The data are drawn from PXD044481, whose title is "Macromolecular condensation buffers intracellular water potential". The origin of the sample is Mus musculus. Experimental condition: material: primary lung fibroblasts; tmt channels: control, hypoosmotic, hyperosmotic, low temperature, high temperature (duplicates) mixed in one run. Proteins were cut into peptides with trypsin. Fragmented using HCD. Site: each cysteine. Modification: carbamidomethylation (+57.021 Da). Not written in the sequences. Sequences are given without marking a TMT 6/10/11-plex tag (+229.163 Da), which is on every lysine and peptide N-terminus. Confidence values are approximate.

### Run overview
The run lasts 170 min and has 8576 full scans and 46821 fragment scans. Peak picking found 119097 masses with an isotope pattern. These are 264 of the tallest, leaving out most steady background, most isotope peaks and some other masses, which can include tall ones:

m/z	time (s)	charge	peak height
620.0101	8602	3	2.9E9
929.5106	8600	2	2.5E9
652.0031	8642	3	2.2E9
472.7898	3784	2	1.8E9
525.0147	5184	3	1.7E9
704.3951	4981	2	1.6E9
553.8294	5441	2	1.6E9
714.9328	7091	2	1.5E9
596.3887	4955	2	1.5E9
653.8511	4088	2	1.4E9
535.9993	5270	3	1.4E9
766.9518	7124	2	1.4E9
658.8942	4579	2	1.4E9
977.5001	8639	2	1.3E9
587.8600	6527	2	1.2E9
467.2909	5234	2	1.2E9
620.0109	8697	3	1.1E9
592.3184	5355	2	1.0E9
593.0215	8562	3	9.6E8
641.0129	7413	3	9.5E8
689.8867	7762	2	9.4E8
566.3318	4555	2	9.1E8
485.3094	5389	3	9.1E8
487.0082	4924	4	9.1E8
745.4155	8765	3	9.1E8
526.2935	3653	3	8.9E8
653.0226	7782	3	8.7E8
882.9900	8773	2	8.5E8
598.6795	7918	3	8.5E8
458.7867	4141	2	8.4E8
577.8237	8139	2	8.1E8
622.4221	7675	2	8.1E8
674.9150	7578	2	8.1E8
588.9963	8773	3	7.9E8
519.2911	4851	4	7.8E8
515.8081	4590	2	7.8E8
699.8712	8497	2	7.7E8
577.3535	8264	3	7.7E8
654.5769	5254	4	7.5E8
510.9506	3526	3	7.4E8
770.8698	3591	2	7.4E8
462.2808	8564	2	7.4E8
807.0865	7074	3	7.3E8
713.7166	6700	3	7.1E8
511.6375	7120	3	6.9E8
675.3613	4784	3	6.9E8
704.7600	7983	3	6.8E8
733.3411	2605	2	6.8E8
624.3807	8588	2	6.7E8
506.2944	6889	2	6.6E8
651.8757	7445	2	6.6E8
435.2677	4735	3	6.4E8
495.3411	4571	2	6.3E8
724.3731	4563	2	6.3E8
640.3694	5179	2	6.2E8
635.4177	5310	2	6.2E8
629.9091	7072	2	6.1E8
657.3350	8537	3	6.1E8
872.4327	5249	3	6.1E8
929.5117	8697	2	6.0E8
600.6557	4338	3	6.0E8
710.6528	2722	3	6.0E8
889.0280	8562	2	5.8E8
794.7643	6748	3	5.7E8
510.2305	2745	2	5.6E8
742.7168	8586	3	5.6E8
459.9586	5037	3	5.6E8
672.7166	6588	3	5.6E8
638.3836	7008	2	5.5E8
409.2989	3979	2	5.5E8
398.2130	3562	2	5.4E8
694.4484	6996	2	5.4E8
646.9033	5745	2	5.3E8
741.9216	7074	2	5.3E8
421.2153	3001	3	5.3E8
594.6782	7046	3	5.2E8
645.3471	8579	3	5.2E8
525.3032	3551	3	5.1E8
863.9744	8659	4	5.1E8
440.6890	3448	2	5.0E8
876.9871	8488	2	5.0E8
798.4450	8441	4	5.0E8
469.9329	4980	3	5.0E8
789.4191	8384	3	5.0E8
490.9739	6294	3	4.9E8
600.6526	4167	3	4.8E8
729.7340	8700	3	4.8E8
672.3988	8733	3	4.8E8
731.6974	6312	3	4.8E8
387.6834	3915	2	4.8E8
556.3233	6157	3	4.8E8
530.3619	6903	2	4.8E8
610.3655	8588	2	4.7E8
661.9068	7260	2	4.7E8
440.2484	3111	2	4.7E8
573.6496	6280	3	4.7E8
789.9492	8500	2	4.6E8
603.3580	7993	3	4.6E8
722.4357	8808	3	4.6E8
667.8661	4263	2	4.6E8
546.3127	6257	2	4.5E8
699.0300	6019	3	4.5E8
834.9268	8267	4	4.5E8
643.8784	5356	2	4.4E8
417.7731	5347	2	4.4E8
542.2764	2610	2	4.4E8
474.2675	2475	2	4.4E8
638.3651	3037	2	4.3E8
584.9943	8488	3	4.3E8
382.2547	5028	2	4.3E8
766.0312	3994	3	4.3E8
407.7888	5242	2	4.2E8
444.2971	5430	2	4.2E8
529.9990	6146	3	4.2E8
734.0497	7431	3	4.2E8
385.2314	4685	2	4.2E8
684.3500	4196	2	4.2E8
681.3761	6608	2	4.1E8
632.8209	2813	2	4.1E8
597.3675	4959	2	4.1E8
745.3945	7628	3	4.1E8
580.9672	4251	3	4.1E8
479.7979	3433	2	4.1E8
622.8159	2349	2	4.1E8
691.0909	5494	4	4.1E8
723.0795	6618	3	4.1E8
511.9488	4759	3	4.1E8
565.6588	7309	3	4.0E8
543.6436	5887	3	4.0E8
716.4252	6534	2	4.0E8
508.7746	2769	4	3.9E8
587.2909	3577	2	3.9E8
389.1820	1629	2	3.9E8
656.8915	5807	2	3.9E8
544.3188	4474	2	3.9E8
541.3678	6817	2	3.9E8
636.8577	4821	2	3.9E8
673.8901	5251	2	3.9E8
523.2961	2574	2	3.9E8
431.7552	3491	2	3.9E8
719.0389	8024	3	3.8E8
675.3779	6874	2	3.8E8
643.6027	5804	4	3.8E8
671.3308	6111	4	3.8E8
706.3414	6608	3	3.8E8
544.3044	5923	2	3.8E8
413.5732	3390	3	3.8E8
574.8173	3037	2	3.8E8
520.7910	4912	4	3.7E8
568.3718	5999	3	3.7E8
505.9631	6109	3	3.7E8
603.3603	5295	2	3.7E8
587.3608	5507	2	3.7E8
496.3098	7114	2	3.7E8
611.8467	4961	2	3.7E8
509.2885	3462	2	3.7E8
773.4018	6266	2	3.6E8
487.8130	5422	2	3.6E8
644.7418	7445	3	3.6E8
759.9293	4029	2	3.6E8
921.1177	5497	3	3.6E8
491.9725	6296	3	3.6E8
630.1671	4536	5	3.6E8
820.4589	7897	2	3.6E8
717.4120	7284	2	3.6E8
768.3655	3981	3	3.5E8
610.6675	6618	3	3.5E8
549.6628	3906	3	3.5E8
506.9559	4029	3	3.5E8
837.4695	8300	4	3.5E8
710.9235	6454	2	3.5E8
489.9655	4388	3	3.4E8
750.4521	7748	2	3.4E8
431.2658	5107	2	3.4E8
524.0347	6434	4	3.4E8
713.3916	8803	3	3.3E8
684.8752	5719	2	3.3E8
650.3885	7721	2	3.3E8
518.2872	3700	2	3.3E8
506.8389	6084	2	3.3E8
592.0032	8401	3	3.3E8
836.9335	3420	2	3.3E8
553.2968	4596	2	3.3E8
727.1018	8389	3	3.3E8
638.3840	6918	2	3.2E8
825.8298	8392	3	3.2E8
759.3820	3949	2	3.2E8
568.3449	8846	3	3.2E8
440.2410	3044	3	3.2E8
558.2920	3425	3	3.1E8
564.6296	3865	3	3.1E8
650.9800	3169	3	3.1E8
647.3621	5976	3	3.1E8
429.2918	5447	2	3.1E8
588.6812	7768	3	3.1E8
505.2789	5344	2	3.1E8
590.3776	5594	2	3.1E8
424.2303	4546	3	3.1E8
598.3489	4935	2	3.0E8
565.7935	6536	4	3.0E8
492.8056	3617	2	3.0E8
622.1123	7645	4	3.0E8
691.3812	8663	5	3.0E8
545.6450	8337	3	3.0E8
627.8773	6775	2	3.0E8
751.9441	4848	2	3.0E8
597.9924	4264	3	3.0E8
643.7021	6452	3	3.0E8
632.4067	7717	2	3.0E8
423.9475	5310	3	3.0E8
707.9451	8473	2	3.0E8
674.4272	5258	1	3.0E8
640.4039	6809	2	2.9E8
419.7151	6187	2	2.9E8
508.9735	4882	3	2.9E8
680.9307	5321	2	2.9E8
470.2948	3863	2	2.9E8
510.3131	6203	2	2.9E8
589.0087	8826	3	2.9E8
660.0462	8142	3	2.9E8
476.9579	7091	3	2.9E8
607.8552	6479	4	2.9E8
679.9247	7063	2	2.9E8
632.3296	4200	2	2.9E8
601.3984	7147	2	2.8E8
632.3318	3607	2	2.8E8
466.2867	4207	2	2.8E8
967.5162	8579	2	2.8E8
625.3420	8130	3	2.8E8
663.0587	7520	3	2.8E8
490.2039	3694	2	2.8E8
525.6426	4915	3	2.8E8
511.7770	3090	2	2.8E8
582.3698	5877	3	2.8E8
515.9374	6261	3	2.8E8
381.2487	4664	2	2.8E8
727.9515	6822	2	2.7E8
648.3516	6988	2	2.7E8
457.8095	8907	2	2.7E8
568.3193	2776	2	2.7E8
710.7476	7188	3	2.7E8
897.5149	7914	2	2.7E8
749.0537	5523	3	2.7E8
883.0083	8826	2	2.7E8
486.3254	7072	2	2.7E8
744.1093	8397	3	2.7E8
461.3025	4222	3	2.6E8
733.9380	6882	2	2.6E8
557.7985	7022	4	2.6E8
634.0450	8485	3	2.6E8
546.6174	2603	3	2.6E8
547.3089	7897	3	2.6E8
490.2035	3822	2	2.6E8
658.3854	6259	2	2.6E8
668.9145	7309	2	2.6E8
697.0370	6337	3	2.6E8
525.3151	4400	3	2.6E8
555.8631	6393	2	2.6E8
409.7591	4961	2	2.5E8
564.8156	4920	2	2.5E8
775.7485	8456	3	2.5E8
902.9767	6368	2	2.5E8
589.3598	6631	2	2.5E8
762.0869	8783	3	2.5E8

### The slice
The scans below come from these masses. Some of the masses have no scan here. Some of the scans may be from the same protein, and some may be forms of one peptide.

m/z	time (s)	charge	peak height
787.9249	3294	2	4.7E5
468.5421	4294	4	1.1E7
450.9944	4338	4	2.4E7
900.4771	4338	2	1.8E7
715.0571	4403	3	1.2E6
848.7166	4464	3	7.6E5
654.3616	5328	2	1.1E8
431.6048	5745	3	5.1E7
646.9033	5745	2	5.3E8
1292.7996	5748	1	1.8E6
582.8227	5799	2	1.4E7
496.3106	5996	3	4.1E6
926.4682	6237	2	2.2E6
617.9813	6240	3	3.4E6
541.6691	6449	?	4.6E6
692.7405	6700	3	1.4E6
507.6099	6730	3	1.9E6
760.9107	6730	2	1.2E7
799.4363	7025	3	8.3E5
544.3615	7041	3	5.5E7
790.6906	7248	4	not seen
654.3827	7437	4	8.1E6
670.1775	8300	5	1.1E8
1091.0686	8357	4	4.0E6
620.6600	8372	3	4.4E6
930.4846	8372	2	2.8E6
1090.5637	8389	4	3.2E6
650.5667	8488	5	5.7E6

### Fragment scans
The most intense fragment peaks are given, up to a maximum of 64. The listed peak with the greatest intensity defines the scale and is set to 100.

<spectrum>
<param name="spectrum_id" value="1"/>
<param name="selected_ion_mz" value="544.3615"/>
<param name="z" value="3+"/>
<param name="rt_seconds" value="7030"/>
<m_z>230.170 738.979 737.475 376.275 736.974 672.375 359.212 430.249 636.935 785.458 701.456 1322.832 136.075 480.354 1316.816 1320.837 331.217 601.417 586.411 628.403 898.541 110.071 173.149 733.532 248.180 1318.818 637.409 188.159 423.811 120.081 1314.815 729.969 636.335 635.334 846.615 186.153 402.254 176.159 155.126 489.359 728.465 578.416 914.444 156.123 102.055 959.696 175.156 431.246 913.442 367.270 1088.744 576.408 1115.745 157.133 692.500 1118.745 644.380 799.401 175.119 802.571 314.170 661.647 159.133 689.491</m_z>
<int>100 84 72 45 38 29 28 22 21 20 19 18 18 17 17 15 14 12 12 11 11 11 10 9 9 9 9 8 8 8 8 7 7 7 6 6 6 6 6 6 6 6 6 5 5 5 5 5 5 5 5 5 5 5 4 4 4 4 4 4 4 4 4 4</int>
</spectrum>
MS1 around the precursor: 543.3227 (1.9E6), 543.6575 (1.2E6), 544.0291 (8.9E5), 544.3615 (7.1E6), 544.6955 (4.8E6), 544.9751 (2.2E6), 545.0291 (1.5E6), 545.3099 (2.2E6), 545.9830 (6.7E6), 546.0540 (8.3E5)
Explained peaks: tag ion 230.170; y(1) 376.275; b(4) 672.375; b(2) 430.249; b(5) 785.458; y(4)++ 480.354; y(6)++ 601.417; b(7)++ 628.403; b(6) 898.541; y(2) 733.532; y(3)++ 423.811; y(3) 846.615; a(2) 402.254; imm(E) 102.055; y(4) 959.696; y(2)++ 367.270; a(4) 644.380
Peptide: AEELILKK
Confidence: 65%
Could also be: none found

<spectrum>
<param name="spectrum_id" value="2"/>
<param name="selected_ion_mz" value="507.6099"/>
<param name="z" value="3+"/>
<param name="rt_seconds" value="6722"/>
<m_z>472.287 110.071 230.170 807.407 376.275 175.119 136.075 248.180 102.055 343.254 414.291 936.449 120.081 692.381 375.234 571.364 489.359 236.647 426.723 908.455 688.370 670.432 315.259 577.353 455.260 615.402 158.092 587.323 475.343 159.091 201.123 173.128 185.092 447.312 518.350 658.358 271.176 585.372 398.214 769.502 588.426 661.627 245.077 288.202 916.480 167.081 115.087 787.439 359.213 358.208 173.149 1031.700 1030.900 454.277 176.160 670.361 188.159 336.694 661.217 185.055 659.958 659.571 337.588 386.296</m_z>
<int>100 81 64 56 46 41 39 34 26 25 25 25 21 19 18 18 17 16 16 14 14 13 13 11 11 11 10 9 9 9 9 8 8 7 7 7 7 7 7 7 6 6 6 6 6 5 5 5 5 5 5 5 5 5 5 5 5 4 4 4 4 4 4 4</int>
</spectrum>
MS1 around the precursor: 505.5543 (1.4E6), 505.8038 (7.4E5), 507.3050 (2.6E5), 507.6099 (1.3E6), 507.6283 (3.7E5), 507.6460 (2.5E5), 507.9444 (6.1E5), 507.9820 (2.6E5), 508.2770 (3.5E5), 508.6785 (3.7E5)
Explained peaks: y(4) 472.287; tag ion 230.170; b(5) 807.407; y(1) 175.119; imm(Y) 136.075; imm(E) 102.055; b(1) 343.254; b(2) 414.291; b(6) 936.449; b(4) 692.381; y(3) 375.234; y(4)++ 236.647; a(6) 908.455; a(1) 315.259; b(3) 577.353; y(4)-NH3 455.260; y(1)-NH3 158.092; internal SL 201.123; internal SL-CO 173.128; internal PS 185.092; y(2)-NH3 271.176; y(5) 585.372; internal DE 245.077; y(2) 288.202; internal PS-H2O 167.081; y(3)-NH3 358.208; y(4)-H2O 454.277; a(2) 386.296
Peptide: LAYDDEIPSLR
Confidence: 99%
Could also be: none found
Protein: Exosome complex exonuclease RRP44 (Dis3, Q9CSH3)

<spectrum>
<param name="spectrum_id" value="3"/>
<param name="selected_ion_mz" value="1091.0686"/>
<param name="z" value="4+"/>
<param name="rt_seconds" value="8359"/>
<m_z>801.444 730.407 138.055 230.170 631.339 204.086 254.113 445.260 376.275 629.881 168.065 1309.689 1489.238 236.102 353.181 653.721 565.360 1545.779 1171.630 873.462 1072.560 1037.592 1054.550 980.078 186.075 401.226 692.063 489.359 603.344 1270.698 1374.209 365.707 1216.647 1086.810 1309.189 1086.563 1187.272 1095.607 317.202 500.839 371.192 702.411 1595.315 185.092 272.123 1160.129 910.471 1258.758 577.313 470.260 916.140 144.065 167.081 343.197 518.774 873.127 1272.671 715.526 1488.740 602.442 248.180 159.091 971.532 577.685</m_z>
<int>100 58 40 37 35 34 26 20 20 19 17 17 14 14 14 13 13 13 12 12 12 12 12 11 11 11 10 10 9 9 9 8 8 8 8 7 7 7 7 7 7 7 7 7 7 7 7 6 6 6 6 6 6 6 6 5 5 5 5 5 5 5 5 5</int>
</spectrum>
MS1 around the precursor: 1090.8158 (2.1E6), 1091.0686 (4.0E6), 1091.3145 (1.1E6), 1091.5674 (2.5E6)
Explained peaks: b(5) 801.444; b(4) 730.407; tag ion 230.170; b(3) 631.339; internal PSS-H2O 254.113; b(2) 445.260; y(1) 376.275; y(8)++ 629.881; y(18)++ M+1 1309.689; y(21)++ M+1 1489.238; y(12)+++ 653.721; y(7)++ 565.360; b(9) 1171.630; y(18)+++ M+1 873.462; b(8) 1072.560; y(13)++ 1037.592; b(8)-H2O 1054.550; y(12)++ 980.078; y(13)+++ 692.063; y(2) 489.359; a(3) 603.344; b(10) 1270.698; y(16)++ 1216.647; y(18)++ 1309.189; b(1) 317.202; y(6)++ 500.839; internal PSSV 371.192; a(4) 702.411; internal PS 185.092; internal PSS 272.123; y(8) 1258.758; internal PSSVV 470.260; y(19)+++ 916.140; internal PS-H2O 167.081; y(18)+++ 873.127; y(4) 715.526; y(21)++ 1488.740; y(3) 602.442; imm(W) 159.091; y(10)+++ 577.685
Peptide: SQWVAPSSVVLDDEGQNEDDVEKDEERELLLK isolated at M+2
Confidence: 95%
Could also be: none found
Protein: Exosome complex exonuclease RRP44 (Dis3, Q9CSH3)

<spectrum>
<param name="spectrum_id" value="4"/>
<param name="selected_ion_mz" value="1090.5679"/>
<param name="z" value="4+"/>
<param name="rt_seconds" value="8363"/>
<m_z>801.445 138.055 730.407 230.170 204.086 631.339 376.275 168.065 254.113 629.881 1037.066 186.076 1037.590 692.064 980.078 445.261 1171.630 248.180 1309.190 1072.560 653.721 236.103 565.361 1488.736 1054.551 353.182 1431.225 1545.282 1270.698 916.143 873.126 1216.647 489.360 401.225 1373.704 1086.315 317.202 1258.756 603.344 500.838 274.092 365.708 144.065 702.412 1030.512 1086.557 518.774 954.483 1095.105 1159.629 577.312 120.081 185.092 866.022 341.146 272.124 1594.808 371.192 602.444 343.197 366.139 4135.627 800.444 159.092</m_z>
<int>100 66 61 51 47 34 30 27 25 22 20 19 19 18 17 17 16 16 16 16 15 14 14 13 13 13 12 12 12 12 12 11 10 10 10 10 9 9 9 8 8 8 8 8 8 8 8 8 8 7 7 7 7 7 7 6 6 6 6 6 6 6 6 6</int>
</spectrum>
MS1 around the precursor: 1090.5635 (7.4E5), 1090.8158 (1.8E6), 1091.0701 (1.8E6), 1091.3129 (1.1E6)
Explained peaks: b(5) 801.445; b(4) 730.407; tag ion 230.170; b(3) 631.339; y(1) 376.275; internal PSS-H2O 254.113; y(8)++ 629.881; y(13)++ 1037.590; y(13)+++ 692.064; y(12)++ 980.078; b(2) 445.261; b(9) 1171.630; y(18)++ 1309.190; b(8) 1072.560; y(12)+++ 653.721; y(7)++ 565.361; y(21)++ 1488.736; b(8)-H2O 1054.551; y(20)++ 1431.225; y(22)++ 1545.282; b(10) 1270.698; y(19)+++ 916.143; y(18)+++ 873.126; y(16)++ 1216.647; y(2) 489.360; y(19)++ 1373.704; precursor-NH3++++ 1086.315; b(1) 317.202; y(8) 1258.756; a(3) 603.344; y(6)++ 500.838; a(4) 702.412; y(22)+++ 1030.512; precursor-NH3++++ M+1 1086.557; y(20)+++ 954.483; y(14)++ 1095.105; y(15)++ 1159.629; internal PS 185.092; y(10)++ 866.022; internal PSS 272.124; y(23)++ 1594.808; internal PSSV 371.192; y(3) 602.444; imm(W) 159.092
Peptide: SQWVAPSSVVLDDEGQNEDDVEKDEERELLLK
Confidence: 99%
Could also be: none found
Protein: Exosome complex exonuclease RRP44 (Dis3, Q9CSH3)

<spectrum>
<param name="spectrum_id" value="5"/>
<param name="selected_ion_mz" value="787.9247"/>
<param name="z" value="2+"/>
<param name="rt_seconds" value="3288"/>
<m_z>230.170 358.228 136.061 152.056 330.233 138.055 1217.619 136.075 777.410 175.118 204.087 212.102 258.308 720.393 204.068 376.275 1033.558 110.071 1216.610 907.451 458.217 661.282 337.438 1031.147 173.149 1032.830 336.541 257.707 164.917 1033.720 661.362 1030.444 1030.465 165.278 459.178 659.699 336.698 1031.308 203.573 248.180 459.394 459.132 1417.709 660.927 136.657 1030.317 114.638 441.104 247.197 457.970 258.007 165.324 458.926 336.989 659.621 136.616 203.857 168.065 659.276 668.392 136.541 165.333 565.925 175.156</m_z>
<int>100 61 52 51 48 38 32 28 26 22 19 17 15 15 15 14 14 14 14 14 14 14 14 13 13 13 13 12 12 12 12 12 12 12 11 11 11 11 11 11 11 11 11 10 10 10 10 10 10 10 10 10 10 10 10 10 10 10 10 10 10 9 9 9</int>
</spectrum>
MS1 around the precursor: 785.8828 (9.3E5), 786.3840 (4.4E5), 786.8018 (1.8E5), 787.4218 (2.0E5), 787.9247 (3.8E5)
Explained peaks: tag ion 230.170; b(1) 358.228; a(1) 330.233; y(9) M+1 1217.619; y(5) 777.410; y(4) 720.393; y(1) 376.275; y(9) 1216.610; b(4) 668.392
Peptide: QPNVEGPCSK isolated at M+1
Confidence: 99%
Could also be: none found
Protein: Zinc finger FYVE domain-containing protein 16 (Zfyve16, Q80U44)

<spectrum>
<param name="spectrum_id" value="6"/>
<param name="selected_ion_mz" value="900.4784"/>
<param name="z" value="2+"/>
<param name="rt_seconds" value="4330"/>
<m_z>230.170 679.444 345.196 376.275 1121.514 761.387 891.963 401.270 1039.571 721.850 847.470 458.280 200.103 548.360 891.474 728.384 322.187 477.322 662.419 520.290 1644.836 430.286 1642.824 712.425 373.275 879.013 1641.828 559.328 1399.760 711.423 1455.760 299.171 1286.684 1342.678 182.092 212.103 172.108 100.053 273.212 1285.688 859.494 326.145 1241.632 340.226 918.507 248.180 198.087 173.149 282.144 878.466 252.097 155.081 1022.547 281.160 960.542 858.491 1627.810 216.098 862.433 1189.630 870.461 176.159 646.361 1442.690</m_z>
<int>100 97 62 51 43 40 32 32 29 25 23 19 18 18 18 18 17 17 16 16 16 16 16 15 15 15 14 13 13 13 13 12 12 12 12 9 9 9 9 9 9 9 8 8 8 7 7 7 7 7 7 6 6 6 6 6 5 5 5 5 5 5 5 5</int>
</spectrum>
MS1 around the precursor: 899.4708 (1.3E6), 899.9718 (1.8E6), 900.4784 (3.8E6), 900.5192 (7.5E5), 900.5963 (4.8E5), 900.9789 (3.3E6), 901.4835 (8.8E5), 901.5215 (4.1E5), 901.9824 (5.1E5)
Explained peaks: tag ion 230.170; y(3) 679.444; b(1) 345.196; y(1) 376.275; b(9) 1121.514; b(5) 761.387; precursor-NH3++ 891.963; y(7) 1039.571; b(2) 458.280; precursor-H2O++ 891.474; y(11)++ 728.384; y(3)-NH3 662.419; y(7)++ 520.290; a(2) 430.286; b(3) 559.328; y(11) 1455.760; y(10) 1342.678; y(9) 1241.632; y(7)-NH3 1022.547; b(6) 862.433; b(4) 646.361
Peptide: DITSDTSGDFRK
Confidence: 99%
Could also be: none found
Protein: Annexin A1 (Anxa1, P10107)

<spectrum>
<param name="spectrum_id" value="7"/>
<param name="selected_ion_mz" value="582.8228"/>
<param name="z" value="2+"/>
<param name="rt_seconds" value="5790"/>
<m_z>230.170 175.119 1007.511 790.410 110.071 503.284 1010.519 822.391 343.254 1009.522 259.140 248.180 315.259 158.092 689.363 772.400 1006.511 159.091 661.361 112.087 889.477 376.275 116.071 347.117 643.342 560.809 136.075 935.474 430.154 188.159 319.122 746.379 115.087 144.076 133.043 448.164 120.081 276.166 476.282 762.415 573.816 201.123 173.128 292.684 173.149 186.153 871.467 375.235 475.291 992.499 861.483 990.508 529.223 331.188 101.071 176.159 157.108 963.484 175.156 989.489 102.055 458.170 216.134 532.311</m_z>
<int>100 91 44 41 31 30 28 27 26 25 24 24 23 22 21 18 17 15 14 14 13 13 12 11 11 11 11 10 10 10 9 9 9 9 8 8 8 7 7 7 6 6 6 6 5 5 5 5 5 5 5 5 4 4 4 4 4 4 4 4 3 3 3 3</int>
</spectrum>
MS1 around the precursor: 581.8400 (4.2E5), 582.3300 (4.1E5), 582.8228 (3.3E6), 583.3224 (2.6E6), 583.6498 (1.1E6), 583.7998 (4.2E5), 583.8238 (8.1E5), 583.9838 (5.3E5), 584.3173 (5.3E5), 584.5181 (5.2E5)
Explained peaks: tag ion 230.170; y(1) 175.119; b(4) 790.410; b(2) 503.284; y(6) 822.391; b(1) 343.254; y(2)-NH3 259.140; a(1) 315.259; y(1)-NH3 158.092; b(3) 689.363; b(4)-H2O 772.400; imm(W) 159.091; imm(R-NH3) 112.087; b(5) 889.477; internal CW 347.117; internal CWT-H2O 430.154; internal CW-CO 319.122; imm(C(cam)) 133.043; internal CWT 448.164; y(2) 276.166; y(4) 476.282; a(4) 762.415; precursor-H2O++ 573.816; internal TV 201.123; internal TV-CO 173.128; b(5)-H2O 871.467; y(3) 375.235; a(2) 475.291; a(5) 861.483; y(1)-H2O 157.108
Peptide: ICWTVTR
Confidence: 99%
Could also be: none found
Protein: Protein C-mannosyl-transferase DPY19L1 (Dpy19l1, A6X919)

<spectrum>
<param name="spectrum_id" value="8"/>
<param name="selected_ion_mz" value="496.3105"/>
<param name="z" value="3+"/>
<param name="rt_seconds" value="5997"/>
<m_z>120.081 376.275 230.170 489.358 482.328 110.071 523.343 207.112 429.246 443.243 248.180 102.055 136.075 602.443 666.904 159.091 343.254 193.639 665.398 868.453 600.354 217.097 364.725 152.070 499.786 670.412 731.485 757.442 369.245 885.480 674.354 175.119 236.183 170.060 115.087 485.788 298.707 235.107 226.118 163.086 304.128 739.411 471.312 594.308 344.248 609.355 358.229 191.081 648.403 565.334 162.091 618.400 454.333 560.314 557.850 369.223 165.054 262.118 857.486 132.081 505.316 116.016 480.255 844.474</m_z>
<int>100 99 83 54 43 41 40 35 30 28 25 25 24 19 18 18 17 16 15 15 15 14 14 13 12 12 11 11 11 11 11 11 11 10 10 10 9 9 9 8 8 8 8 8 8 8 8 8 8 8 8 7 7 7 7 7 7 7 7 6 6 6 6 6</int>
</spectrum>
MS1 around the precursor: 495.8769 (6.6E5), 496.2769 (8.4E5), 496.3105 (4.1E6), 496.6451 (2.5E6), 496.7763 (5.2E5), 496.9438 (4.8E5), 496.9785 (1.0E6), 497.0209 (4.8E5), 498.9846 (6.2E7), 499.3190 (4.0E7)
Explained peaks: y(1) 376.275; tag ion 230.170; y(2) 489.358; b(2)-NH3 482.328; b(5)++ 443.243; imm(E) 102.055; y(3) 602.443; b(1)++ 193.639; b(5)-NH3 868.453; b(6)++ 499.786; y(4) 731.485; b(5) 885.480; y(6)-H2O++ 485.788; b(3)++ 298.707; b(4)-NH3 739.411; a(5) 857.486
Peptide: RLPCELLK
Confidence: 99%
Could also be: none found
Protein: Zinc finger FYVE domain-containing protein 16 (Zfyve16, Q80U44)

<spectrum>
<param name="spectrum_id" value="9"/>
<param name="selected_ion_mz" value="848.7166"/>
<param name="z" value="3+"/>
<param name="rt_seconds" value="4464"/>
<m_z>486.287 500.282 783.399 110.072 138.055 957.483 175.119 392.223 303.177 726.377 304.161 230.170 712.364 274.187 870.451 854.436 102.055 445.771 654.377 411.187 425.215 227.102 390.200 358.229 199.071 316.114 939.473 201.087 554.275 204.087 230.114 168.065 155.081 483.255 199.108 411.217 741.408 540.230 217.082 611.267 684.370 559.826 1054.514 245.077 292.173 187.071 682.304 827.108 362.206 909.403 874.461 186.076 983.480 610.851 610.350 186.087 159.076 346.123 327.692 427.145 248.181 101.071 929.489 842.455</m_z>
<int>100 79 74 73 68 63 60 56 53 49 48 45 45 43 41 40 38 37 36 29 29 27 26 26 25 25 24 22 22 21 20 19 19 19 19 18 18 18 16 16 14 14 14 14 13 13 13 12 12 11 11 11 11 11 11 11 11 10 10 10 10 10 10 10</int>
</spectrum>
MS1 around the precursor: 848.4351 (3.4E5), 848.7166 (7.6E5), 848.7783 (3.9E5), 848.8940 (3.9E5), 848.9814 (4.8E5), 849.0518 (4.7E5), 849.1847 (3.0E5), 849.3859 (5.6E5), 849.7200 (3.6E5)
Explained peaks: imm(H) 110.072; y(1) 175.119; y(2) 303.177; tag ion 230.170; b(5) 712.364; imm(E) 102.055; b(6)++ 425.215; b(1) 390.200; a(5) 684.370; a(1) 362.206; y(7) 909.403; imm(Q) 101.071
Peptide: CPPGAHACGPCLQSFQEDQR
Confidence: 90%
Could also be: none found
Protein: Neural proliferation differentiation and control protein 1 (Npdc1, Q64322)

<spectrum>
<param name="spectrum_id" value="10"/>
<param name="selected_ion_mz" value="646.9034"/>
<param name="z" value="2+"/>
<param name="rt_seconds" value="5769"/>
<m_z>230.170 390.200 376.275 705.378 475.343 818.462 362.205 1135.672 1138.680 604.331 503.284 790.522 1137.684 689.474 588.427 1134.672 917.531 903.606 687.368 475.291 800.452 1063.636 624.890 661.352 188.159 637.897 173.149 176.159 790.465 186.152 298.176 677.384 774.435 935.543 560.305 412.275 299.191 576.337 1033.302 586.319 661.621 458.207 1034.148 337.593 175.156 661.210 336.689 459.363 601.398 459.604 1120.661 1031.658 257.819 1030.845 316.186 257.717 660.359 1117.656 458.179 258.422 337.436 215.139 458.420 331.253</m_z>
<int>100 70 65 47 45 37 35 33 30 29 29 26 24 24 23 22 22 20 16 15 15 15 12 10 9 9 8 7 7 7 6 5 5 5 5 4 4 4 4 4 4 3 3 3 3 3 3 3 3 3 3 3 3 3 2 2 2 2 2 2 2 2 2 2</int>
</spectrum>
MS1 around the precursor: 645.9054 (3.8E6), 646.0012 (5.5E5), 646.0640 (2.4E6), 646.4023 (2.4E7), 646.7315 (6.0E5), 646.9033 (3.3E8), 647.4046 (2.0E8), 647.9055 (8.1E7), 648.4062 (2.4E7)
Explained peaks: tag ion 230.170; b(1) 390.200; y(1) 376.275; b(4) 705.378; y(2) 475.343; b(5) 818.462; a(1) 362.205; b(3) 604.331; b(2) 503.284; y(5) 790.522; y(4) 689.474; y(3) 588.427; b(6) 917.531; y(6) 903.606; b(4)-H2O 687.368; a(2) 475.291; b(5)-H2O 800.452; precursor-H2O++ 637.897; a(5) 790.465; internal LTT-H2O 298.176; a(4) 677.384; a(3) 576.337; b(3)-H2O 586.319; internal LTT 316.186; internal LT 215.139
Peptide: CLTTIVK
Confidence: 99%
Could also be: none found
Protein: Annexin A1 (Anxa1, P10107)

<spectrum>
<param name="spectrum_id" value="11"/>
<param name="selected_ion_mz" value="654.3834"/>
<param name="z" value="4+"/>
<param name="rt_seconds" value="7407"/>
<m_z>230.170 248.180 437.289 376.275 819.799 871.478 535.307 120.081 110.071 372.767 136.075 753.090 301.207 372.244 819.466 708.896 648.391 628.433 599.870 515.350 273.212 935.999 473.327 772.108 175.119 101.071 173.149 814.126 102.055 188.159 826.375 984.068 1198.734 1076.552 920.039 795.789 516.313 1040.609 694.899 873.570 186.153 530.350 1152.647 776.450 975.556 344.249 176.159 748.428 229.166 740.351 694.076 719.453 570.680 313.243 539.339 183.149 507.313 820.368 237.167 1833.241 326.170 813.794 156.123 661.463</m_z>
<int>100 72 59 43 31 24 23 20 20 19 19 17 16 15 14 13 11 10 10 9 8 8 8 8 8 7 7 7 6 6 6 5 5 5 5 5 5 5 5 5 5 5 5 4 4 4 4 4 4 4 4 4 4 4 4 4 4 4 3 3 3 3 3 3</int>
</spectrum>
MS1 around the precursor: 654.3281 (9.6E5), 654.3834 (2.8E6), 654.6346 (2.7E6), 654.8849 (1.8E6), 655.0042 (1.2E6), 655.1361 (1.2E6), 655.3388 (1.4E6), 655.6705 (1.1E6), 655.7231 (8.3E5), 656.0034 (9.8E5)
Explained peaks: tag ion 230.170; y(5)++ 437.289; y(1) 376.275; b(12)++ 871.478; b(3) 535.307; y(4)++ 372.767; imm(Y) 136.075; b(1) 301.207; b(2) 372.244; b(9)++ 708.896; b(4) 648.391; y(3)-NH3 628.433; y(8)++ 599.870; y(2)-NH3 515.350; a(1) 273.212; b(13)++ 935.999; y(16)+++ 772.108; imm(Q) 101.071; imm(E) 102.055; y(13)++ 984.068; y(8) 1198.734; y(12)++ 920.039; y(14)++ 1040.609; y(5) 873.570; b(5) 776.450; y(13)-NH3++ 975.556; a(2) 344.249; y(15)+++ 748.428; y(14)+++ 694.076; y(11)+++ 570.680; a(3) 507.313; internal PLD 326.170
Peptide: AAYLQEN[Ammonia-loss]GKPLDEVLRK
Confidence: 70%
Could also be: none found
Protein: Annexin A1 (Anxa1, P10107), if the peptide is right

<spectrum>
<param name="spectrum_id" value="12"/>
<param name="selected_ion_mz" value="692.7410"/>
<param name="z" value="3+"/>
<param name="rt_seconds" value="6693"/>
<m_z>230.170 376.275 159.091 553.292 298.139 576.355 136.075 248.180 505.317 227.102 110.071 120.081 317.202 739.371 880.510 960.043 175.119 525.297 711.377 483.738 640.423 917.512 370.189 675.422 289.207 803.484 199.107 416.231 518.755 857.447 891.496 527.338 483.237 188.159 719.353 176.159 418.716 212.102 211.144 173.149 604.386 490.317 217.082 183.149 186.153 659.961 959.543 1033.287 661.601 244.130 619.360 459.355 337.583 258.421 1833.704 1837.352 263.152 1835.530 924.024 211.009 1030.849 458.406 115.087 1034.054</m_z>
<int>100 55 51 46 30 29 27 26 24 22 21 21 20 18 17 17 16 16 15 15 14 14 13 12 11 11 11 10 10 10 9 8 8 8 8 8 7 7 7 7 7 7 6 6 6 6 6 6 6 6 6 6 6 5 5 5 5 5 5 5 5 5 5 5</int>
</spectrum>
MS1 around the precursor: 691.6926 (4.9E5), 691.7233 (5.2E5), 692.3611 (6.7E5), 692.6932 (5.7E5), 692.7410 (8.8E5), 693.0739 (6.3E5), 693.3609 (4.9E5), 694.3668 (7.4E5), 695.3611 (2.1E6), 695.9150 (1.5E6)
Explained peaks: tag ion 230.170; y(1) 376.275; imm(Y) 136.075; y(2) 505.317; b(1) 317.202; y(13)++ 880.510; b(4) 640.423; y(6) 917.512; a(1) 289.207; b(5) 803.484; b(3) 527.338; y(3) 604.386
Peptide: SPLLYVTRPSEVEK
Confidence: 99%
Could also be: none found
Protein: Bifunctional heparan sulfate N-deacetylase/N-sulfotransferase 1 (Ndst1, Q3UHN9)

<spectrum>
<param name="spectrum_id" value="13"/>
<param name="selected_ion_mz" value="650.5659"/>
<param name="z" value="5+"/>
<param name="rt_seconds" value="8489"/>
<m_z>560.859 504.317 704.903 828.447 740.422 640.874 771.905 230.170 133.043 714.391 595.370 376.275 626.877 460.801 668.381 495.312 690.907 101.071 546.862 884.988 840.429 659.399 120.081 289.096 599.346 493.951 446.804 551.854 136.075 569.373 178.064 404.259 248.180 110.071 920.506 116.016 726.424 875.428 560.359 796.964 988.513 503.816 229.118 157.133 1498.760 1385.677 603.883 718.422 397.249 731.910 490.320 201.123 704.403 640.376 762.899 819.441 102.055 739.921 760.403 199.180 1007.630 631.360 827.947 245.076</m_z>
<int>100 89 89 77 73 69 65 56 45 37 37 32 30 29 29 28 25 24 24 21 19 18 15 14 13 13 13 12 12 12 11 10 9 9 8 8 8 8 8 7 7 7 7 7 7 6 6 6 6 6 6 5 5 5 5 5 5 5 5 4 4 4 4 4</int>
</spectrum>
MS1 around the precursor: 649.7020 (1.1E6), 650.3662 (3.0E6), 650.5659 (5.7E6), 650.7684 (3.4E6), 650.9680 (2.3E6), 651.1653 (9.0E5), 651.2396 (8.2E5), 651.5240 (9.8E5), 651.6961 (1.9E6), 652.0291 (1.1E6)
Explained peaks: b(6)++ 560.859; b(5)++ 504.317; b(8)++ 704.903; y(10)++ 828.447; b(9)++ 740.422; b(7)++ 640.874; y(9)++ 771.905; tag ion 230.170; imm(C(cam)) 133.043; y(8)++ 714.391; y(1) 376.275; b(4)++ 460.801; y(3) 668.381; b(5)-H2O++ 495.312; imm(Q) 101.071; y(11)++ 884.988; y(5) 840.429; internal CQ 289.096; y(6)++ 599.346; b(6)-H2O++ 551.854; imm(Y) 136.075; b(3)++ 404.259; y(12)++ 920.506; b(10)++ 796.964; internal LD 229.118; b(9)-NH3++ 731.910; internal IS 201.123; y(9)-H2O++ 762.899; y(10)-H2O++ 819.441; imm(E) 102.055; b(5) 1007.630; internal TKGD 631.360; internal DE 245.076
Peptide: KYGISLCQAILDETKGDYEK isolated at M+1
Confidence: 99%
Could also be: none found
Protein: Annexin A1 (Anxa1, P10107)

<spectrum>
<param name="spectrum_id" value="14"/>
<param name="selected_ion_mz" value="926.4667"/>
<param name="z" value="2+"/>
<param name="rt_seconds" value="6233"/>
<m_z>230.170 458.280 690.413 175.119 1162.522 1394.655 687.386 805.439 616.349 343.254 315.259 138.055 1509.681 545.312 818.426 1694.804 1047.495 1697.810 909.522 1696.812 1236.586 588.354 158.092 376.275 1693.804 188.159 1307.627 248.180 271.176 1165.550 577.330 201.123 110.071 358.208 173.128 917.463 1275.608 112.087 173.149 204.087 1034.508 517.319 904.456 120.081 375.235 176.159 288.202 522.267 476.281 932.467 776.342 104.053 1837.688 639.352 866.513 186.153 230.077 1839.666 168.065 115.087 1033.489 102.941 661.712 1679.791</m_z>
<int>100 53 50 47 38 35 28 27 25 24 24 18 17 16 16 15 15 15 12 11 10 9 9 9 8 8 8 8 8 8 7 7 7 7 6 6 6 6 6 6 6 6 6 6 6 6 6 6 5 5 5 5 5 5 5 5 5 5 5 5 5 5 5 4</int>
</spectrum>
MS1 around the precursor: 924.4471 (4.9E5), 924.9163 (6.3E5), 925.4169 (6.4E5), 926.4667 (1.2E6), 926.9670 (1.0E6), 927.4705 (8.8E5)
Explained peaks: tag ion 230.170; b(2) 458.280; y(6) 690.413; y(1) 175.119; b(9) 1162.522; y(13) 1394.655; b(5) 687.386; y(7) 805.439; b(4) 616.349; b(1) 343.254; a(1) 315.259; y(14) 1509.681; b(3) 545.312; b(6) 818.426; b(8) 1047.495; y(11) 1236.586; a(4) 588.354; y(1)-NH3 158.092; y(12) 1307.627; y(2)-NH3 271.176; y(10) 1165.550; y(5) 577.330; internal SL 201.123; y(3)-NH3 358.208; internal SL-CO 173.128; precursor-H2O++ 917.463; b(10) 1275.608; imm(R-NH3) 112.087; y(9) 1034.508; a(3) 517.319; y(3) 375.235; y(2) 288.202; y(4) 476.281; b(7) 932.467; imm(M) 104.053; internal ND 230.077
Peptide: IDSAAMNDDITTSLR
Confidence: 99%
Could also be: none found
Protein: Exosome complex exonuclease RRP44 (Dis3, Q9CSH3)

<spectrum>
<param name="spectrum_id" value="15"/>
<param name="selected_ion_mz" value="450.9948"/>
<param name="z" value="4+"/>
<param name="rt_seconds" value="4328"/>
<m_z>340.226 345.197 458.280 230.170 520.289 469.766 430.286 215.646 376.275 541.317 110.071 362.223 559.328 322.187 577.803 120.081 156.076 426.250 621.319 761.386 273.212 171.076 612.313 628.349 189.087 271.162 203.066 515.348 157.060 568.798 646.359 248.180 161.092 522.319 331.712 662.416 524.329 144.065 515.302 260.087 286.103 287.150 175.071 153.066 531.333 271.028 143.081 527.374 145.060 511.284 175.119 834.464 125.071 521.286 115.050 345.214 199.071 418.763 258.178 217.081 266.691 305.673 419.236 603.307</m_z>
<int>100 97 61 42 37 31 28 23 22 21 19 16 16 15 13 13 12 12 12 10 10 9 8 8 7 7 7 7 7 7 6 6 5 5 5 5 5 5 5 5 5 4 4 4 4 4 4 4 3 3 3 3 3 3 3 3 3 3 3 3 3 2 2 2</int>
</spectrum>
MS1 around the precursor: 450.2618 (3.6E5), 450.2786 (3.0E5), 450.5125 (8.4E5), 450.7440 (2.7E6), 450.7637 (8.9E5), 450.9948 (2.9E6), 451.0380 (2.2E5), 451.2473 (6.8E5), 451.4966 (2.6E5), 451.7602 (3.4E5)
Explained peaks: y(3)++ 340.226; b(1) 345.197; b(2) 458.280; tag ion 230.170; y(7)++ 520.289; y(6)++ 469.766; a(2) 430.286; y(1) 376.275; b(3)-H2O 541.317; b(3) 559.328; y(8)++ 577.803; imm(F) 120.081; y(5)++ 426.250; y(9)++ 621.319; b(5) 761.386; internal TS-H2O 171.076; y(9)-H2O++ 612.313; b(4)-H2O 628.349; internal TS 189.087; internal SD 203.066; y(2)-NH3 515.348; y(8)-H2O++ 568.798; b(4) 646.359; internal TS-CO 161.092; y(3)-NH3++ 331.712; y(3)-NH3 662.416; internal SGD 260.087; internal SD-CO 175.071; a(3) 531.333; internal SG 145.060; y(7)-H2O++ 511.284; y(5)-NH3 834.464; internal DT-H2O 199.071; y(2)-NH3++ 258.178; internal DT 217.081; y(2)++ 266.691
Peptide: DITSDTSGDFRK isolated at M+1
Confidence: 99%
Could also be: none found
Protein: Annexin A1 (Anxa1, P10107)

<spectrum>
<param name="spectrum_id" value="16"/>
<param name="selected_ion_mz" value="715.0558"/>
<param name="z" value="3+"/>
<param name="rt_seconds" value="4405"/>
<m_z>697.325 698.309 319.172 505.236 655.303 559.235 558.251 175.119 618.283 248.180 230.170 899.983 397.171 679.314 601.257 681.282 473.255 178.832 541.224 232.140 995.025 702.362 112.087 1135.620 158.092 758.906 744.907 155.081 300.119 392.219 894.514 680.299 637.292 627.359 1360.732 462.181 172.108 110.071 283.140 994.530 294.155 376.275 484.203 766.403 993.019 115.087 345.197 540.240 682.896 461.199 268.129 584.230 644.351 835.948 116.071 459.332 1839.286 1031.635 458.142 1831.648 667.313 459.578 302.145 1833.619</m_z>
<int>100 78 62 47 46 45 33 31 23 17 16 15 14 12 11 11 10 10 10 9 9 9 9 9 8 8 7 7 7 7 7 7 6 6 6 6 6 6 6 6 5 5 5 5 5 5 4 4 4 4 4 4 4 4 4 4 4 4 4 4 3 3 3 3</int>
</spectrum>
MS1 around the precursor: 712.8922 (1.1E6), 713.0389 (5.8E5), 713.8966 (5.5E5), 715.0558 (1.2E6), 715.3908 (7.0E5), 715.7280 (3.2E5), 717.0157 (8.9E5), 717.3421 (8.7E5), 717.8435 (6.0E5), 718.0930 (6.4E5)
Explained peaks: y(1) 175.119; tag ion 230.170; b(3) 473.255; y(2) 232.140; b(14)++ 702.362; imm(R-NH3) 112.087; y(12) 1135.620; y(1)-NH3 158.092; b(15)++ 758.906; b(6)++ 392.219; y(9) 894.514; y(6) 627.359; y(15) 1360.732; b(6)-NH3 766.403; b(1) 345.197; b(17)++ 835.948
Peptide: DGAPGRPGAPGSPGLPGQIGR
Confidence: 99%
Could also be: none found
Protein: Collagen alpha-1(XVI) chain (Col16a1, Q8BLX7)

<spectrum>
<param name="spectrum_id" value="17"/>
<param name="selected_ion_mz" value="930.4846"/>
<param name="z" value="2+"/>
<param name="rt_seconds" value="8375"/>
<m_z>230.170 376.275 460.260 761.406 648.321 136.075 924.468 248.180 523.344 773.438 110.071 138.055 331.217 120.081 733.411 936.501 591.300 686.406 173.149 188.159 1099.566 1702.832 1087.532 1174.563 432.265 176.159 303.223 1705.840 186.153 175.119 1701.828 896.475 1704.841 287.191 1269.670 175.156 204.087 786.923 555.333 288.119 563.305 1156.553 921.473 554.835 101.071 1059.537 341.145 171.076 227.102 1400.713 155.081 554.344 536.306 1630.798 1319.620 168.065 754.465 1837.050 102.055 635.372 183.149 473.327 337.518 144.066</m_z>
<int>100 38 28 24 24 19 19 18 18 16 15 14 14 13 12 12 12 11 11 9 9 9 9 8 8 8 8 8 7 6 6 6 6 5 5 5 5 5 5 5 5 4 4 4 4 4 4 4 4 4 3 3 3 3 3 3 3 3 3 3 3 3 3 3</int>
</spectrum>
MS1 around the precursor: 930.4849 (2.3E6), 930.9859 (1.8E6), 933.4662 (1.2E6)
Explained peaks: tag ion 230.170; y(1) 376.275; b(2) 460.260; b(5) 761.406; b(4) 648.321; imm(Y) 136.075; b(6) 924.468; y(2) 523.344; y(4) 773.438; b(1) 331.217; imm(F) 120.081; a(5) 733.411; y(5) 936.501; b(3) 591.300; y(3) 686.406; y(6) 1099.566; b(7) 1087.532; b(8) 1174.563; a(2) 432.265; a(1) 303.223; a(6) 896.475; y(8) 1269.670; a(3) 563.305; b(8)-H2O 1156.553; precursor-H2O++ 921.473; a(7) 1059.537; y(9) 1400.713; b(9)-H2O 1319.620; imm(E) 102.055
Peptide: TEMGLYYSYFK
Confidence: 99%
Could also be: none found
Protein: Protein C-mannosyl-transferase DPY19L1 (Dpy19l1, A6X919) (or a close relative)

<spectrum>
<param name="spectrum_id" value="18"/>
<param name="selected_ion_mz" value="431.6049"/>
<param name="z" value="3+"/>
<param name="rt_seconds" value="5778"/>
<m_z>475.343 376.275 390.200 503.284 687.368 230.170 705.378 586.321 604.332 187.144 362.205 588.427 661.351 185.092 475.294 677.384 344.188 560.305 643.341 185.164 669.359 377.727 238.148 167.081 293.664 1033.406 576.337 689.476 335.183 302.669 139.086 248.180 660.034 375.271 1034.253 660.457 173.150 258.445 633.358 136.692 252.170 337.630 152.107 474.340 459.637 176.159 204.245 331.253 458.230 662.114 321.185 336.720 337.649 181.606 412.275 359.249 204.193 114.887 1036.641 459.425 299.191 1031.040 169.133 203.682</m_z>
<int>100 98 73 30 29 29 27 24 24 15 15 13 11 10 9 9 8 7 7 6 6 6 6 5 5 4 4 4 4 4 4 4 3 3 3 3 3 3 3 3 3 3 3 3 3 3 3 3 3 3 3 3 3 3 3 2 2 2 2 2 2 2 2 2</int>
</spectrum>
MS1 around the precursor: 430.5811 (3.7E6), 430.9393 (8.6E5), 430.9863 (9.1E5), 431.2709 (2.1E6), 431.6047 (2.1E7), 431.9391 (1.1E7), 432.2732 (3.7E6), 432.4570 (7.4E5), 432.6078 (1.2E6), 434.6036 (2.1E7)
Same neutral mass as scan 10, at another charge and at about the same time. Shared peaks include that scan's b(1), b(2), b(3), b(4), y(1), y(2), y(3) and y(4).
Explained peaks: y(2) 475.343; y(1) 376.275; b(1) 390.200; b(2) 503.284; b(4)-H2O 687.368; tag ion 230.170; b(4) 705.378; b(3)-H2O 586.321; b(3) 604.332; a(1) 362.205; y(3) 588.427; a(2) 475.294; a(4) 677.384; a(3) 576.337; y(4) 689.476; y(1)-NH3 359.249
Peptide: CLTTIVK
Confidence: 99%
Could also be: none found
Protein: Annexin A1 (Anxa1, P10107)

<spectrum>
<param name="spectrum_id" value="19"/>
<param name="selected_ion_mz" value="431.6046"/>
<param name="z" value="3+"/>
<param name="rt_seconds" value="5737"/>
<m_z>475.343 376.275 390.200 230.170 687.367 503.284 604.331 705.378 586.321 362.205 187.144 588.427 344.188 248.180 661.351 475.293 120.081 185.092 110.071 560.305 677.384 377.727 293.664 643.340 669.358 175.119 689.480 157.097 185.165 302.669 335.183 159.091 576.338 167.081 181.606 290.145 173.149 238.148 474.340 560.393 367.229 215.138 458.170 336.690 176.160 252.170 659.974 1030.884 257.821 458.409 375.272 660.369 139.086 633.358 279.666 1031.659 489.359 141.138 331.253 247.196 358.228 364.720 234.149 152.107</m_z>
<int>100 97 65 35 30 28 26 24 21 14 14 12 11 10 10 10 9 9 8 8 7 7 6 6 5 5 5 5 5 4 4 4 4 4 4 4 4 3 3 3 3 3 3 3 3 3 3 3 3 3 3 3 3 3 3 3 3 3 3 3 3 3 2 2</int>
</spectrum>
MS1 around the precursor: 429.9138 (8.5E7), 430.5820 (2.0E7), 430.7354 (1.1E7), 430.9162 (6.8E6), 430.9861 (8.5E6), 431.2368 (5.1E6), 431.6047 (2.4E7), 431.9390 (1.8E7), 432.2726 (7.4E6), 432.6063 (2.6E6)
Same neutral mass as scan 10, at another charge. Shared peaks include that scan's b(1), b(2), b(3), b(4), y(1), y(2), y(3) and y(4).
Explained peaks: y(2) 475.343; y(1) 376.275; b(1) 390.200; tag ion 230.170; b(4)-H2O 687.367; b(2) 503.284; b(3) 604.331; b(4) 705.378; b(3)-H2O 586.321; a(1) 362.205; internal LT-CO 187.144; y(3) 588.427; a(2) 475.293; a(4) 677.384; y(4) 689.480; a(3) 576.338; internal LT 215.138
Peptide: CLTTIVK
Confidence: 99%
Could also be: none found
Protein: Annexin A1 (Anxa1, P10107)

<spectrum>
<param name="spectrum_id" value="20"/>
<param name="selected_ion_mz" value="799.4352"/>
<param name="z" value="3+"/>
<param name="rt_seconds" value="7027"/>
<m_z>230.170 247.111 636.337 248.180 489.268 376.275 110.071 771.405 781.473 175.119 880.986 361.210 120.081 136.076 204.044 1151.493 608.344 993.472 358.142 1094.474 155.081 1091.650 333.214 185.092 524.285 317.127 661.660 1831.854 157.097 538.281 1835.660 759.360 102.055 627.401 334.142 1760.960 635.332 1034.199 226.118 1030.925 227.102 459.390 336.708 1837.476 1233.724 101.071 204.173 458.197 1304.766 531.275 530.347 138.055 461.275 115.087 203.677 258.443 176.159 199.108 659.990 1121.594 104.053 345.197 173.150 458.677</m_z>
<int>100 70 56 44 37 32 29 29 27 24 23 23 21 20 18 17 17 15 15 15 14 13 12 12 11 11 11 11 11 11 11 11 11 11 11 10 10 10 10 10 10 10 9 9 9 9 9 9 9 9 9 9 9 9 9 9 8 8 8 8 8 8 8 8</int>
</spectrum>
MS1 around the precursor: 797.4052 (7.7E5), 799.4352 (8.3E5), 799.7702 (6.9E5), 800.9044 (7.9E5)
Explained peaks: tag ion 230.170; b(3) 636.337; b(2) 489.268; y(1) 376.275; y(6) 781.473; y(16)++ 880.986; b(1) 361.210; imm(F) 120.081; a(3) 608.344; b(6) 993.472; internal PME 358.142; y(9) 1091.650; a(1) 333.214; imm(E) 102.055; y(4) 627.401; y(16) 1760.960; internal APG 226.118; y(11) 1233.724; imm(Q) 101.071; y(12) 1304.766; y(3) 530.347; a(2) 461.275; imm(M) 104.053
Peptide: MQFPMEVAAAPGRPGPPGK
Confidence: 99%
Could also be: none found
Protein: Collagen alpha-1(XVI) chain (Col16a1, Q8BLX7)

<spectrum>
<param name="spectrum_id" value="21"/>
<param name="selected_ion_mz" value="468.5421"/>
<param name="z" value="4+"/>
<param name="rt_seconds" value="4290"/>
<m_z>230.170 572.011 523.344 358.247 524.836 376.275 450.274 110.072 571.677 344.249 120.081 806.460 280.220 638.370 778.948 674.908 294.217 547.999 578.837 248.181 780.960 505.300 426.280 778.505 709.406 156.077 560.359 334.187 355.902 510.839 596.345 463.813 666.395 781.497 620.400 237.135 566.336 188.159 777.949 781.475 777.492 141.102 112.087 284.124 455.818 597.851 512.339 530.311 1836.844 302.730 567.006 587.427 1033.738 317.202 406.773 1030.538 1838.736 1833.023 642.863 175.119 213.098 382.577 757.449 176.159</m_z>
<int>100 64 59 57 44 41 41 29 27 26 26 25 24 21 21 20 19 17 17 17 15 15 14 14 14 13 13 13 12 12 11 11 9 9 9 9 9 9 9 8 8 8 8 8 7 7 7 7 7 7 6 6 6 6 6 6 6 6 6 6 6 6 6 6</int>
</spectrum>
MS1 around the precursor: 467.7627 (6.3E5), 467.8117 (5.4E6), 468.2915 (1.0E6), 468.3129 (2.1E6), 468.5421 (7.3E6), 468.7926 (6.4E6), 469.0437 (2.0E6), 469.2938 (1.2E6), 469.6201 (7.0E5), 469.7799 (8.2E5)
Explained peaks: tag ion 230.170; y(2) 523.344; b(2)++ 358.247; b(5)-NH3++ 524.836; y(1) 376.275; b(8)+++ 450.274; imm(F) 120.081; y(5) 806.460; y(3) 638.370; b(8)++ 674.908; b(1)++ 294.217; y(8)++ 578.837; y(4) 709.406; b(5)+++ 355.902; b(8)-NH3++ 666.395; imm(R-NH3) 112.087; internal PAD 284.124; y(7)++ 530.311; b(1) 587.427; b(3)++ 406.773; y(9)++ 642.863
Peptide: KQPPRPADFK
Confidence: 99%
Could also be: none found
Protein: Ras-related protein Rab-12 (Rab12, P35283)

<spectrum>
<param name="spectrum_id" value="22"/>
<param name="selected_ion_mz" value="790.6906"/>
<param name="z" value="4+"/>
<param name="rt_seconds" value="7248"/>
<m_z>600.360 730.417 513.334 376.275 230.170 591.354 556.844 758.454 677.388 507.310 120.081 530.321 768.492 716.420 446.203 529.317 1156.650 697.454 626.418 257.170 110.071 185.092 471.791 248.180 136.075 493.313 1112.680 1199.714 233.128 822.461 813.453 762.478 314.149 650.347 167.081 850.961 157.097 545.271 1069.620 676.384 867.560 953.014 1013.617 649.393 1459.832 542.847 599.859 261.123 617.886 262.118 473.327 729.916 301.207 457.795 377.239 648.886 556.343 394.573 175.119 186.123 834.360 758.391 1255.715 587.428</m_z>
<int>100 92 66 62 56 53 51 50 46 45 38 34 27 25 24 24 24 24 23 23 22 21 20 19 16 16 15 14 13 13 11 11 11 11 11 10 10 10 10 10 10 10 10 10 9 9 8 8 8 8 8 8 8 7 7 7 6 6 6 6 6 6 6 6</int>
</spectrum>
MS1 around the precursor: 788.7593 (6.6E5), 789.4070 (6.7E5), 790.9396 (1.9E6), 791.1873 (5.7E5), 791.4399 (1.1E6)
Explained peaks: b(9)++ 600.360; b(11)++ 730.417; y(2) 513.334; y(1) 376.275; tag ion 230.170; b(9)-H2O++ 591.354; b(8)++ 556.844; b(7)++ 507.310; imm(F) 120.081; y(5) 768.492; internal PSFN 446.203; y(9) 1156.650; y(4) 697.454; y(3) 626.418; y(2)++ 257.170; imm(H) 110.071; internal SP 185.092; b(6)++ 471.791; imm(Y) 136.075; b(8) 1112.680; b(9) 1199.714; internal PY-CO 233.128; b(13)++ 822.461; b(13)-H2O++ 813.453; internal SP-H2O 167.081; y(14)++ 850.961; internal SP-CO 157.097; internal PSFNV 545.271; y(8) 1069.620; y(11)-H2O++ 676.384; y(6) 867.560; b(15)++ 953.014; b(7) 1013.617; b(10)++ M+1 649.393; b(11) 1459.832; internal PY 261.123; internal FN 262.118; b(10)++ 648.886; y(10) 1255.715; b(1) 587.428
Peptide: KGGPGSAVSPYPSFNVSSDVAALHK
Confidence: 99%
Could also be: none found
Protein: Annexin A1 (Anxa1, P10107)

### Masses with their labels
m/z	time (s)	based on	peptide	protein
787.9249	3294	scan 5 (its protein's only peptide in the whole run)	QPNVEGPCSK isolated at M+1	Zfyve16 (rests on one peptide)
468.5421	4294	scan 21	KQPPRPADFK	Rab12
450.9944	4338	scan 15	DITSDTSGDFRK isolated at M+1	Anxa1
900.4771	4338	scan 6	DITSDTSGDFRK	Anxa1
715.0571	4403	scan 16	DGAPGRPGAPGSPGLPGQIGR	Col16a1
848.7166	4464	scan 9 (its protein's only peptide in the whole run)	CPPGAHACGPCLQSFQEDQR	Npdc1 (rests on one peptide)
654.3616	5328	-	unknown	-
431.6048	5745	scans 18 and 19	CLTTIVK	Anxa1
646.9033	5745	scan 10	CLTTIVK	Anxa1
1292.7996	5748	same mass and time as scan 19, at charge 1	CLTTIVK	Anxa1
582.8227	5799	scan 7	ICWTVTR	Dpy19l1
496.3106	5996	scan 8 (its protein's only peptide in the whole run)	RLPCELLK	Zfyve16 (rests on one peptide)
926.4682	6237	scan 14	IDSAAMNDDITTSLR	Dis3
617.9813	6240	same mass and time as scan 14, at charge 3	IDSAAMNDDITTSLR	Dis3
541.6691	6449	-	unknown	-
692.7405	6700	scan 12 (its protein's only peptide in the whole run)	SPLLYVTRPSEVEK	Ndst1 (rests on one peptide)
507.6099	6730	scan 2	LAYDDEIPSLR	Dis3
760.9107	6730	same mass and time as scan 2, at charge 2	LAYDDEIPSLR	Dis3
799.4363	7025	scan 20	MQFPMEVAAAPGRPGPPGK	Col16a1
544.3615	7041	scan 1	AEELILKK (uncertain)	-
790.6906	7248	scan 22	KGGPGSAVSPYPSFNVSSDVAALHK	Anxa1
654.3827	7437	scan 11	AAYLQEN[Ammonia-loss]GKPLDEVLRK (uncertain)	Anxa1, if the peptide is right
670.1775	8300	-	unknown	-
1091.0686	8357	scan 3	SQWVAPSSVVLDDEGQNEDDVEKDEERELLLK isolated at M+2	Dis3
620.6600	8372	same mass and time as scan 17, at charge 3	TEMGLYYSYFK	Dpy19l1 (or a close relative)
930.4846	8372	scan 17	TEMGLYYSYFK	Dpy19l1 (or a close relative)
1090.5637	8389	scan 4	SQWVAPSSVVLDDEGQNEDDVEKDEERELLLK	Dis3
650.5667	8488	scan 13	KYGISLCQAILDETKGDYEK isolated at M+1	Anxa1

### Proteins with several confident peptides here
- Scans 2, 3, 4 and 14: 3 peptides of Exosome complex exonuclease RRP44 (Dis3, Q9CSH3). These scans cover residues 300-331, 597-611 and 885-895 of its 958 residues.
- Scans 5 and 8: 2 peptides of Zinc finger FYVE domain-containing protein 16 (Zfyve16, Q80U44). These scans cover residues 261-268 and 844-853 of its 1528 residues.
- Scans 6, 10, 13, 15, 18, 19 and 22: 4 peptides of Annexin A1 (Anxa1, P10107). These scans cover residues 29-53, 167-178, 263-269 and 318-337 of its 346 residues. Scan 11 may belong here too.
- Scans 7 and 17: 2 peptides of Protein C-mannosyl-transferase DPY19L1 (Dpy19l1, A6X919). These scans cover residues 133-143 and 204-210 of its 746 residues. 1 of the peptides could also come from a close relative.
- Scans 16 and 20: 2 peptides of Collagen alpha-1(XVI) chain (Col16a1, Q8BLX7). These scans cover residues 1438-1477 of its 1580 residues.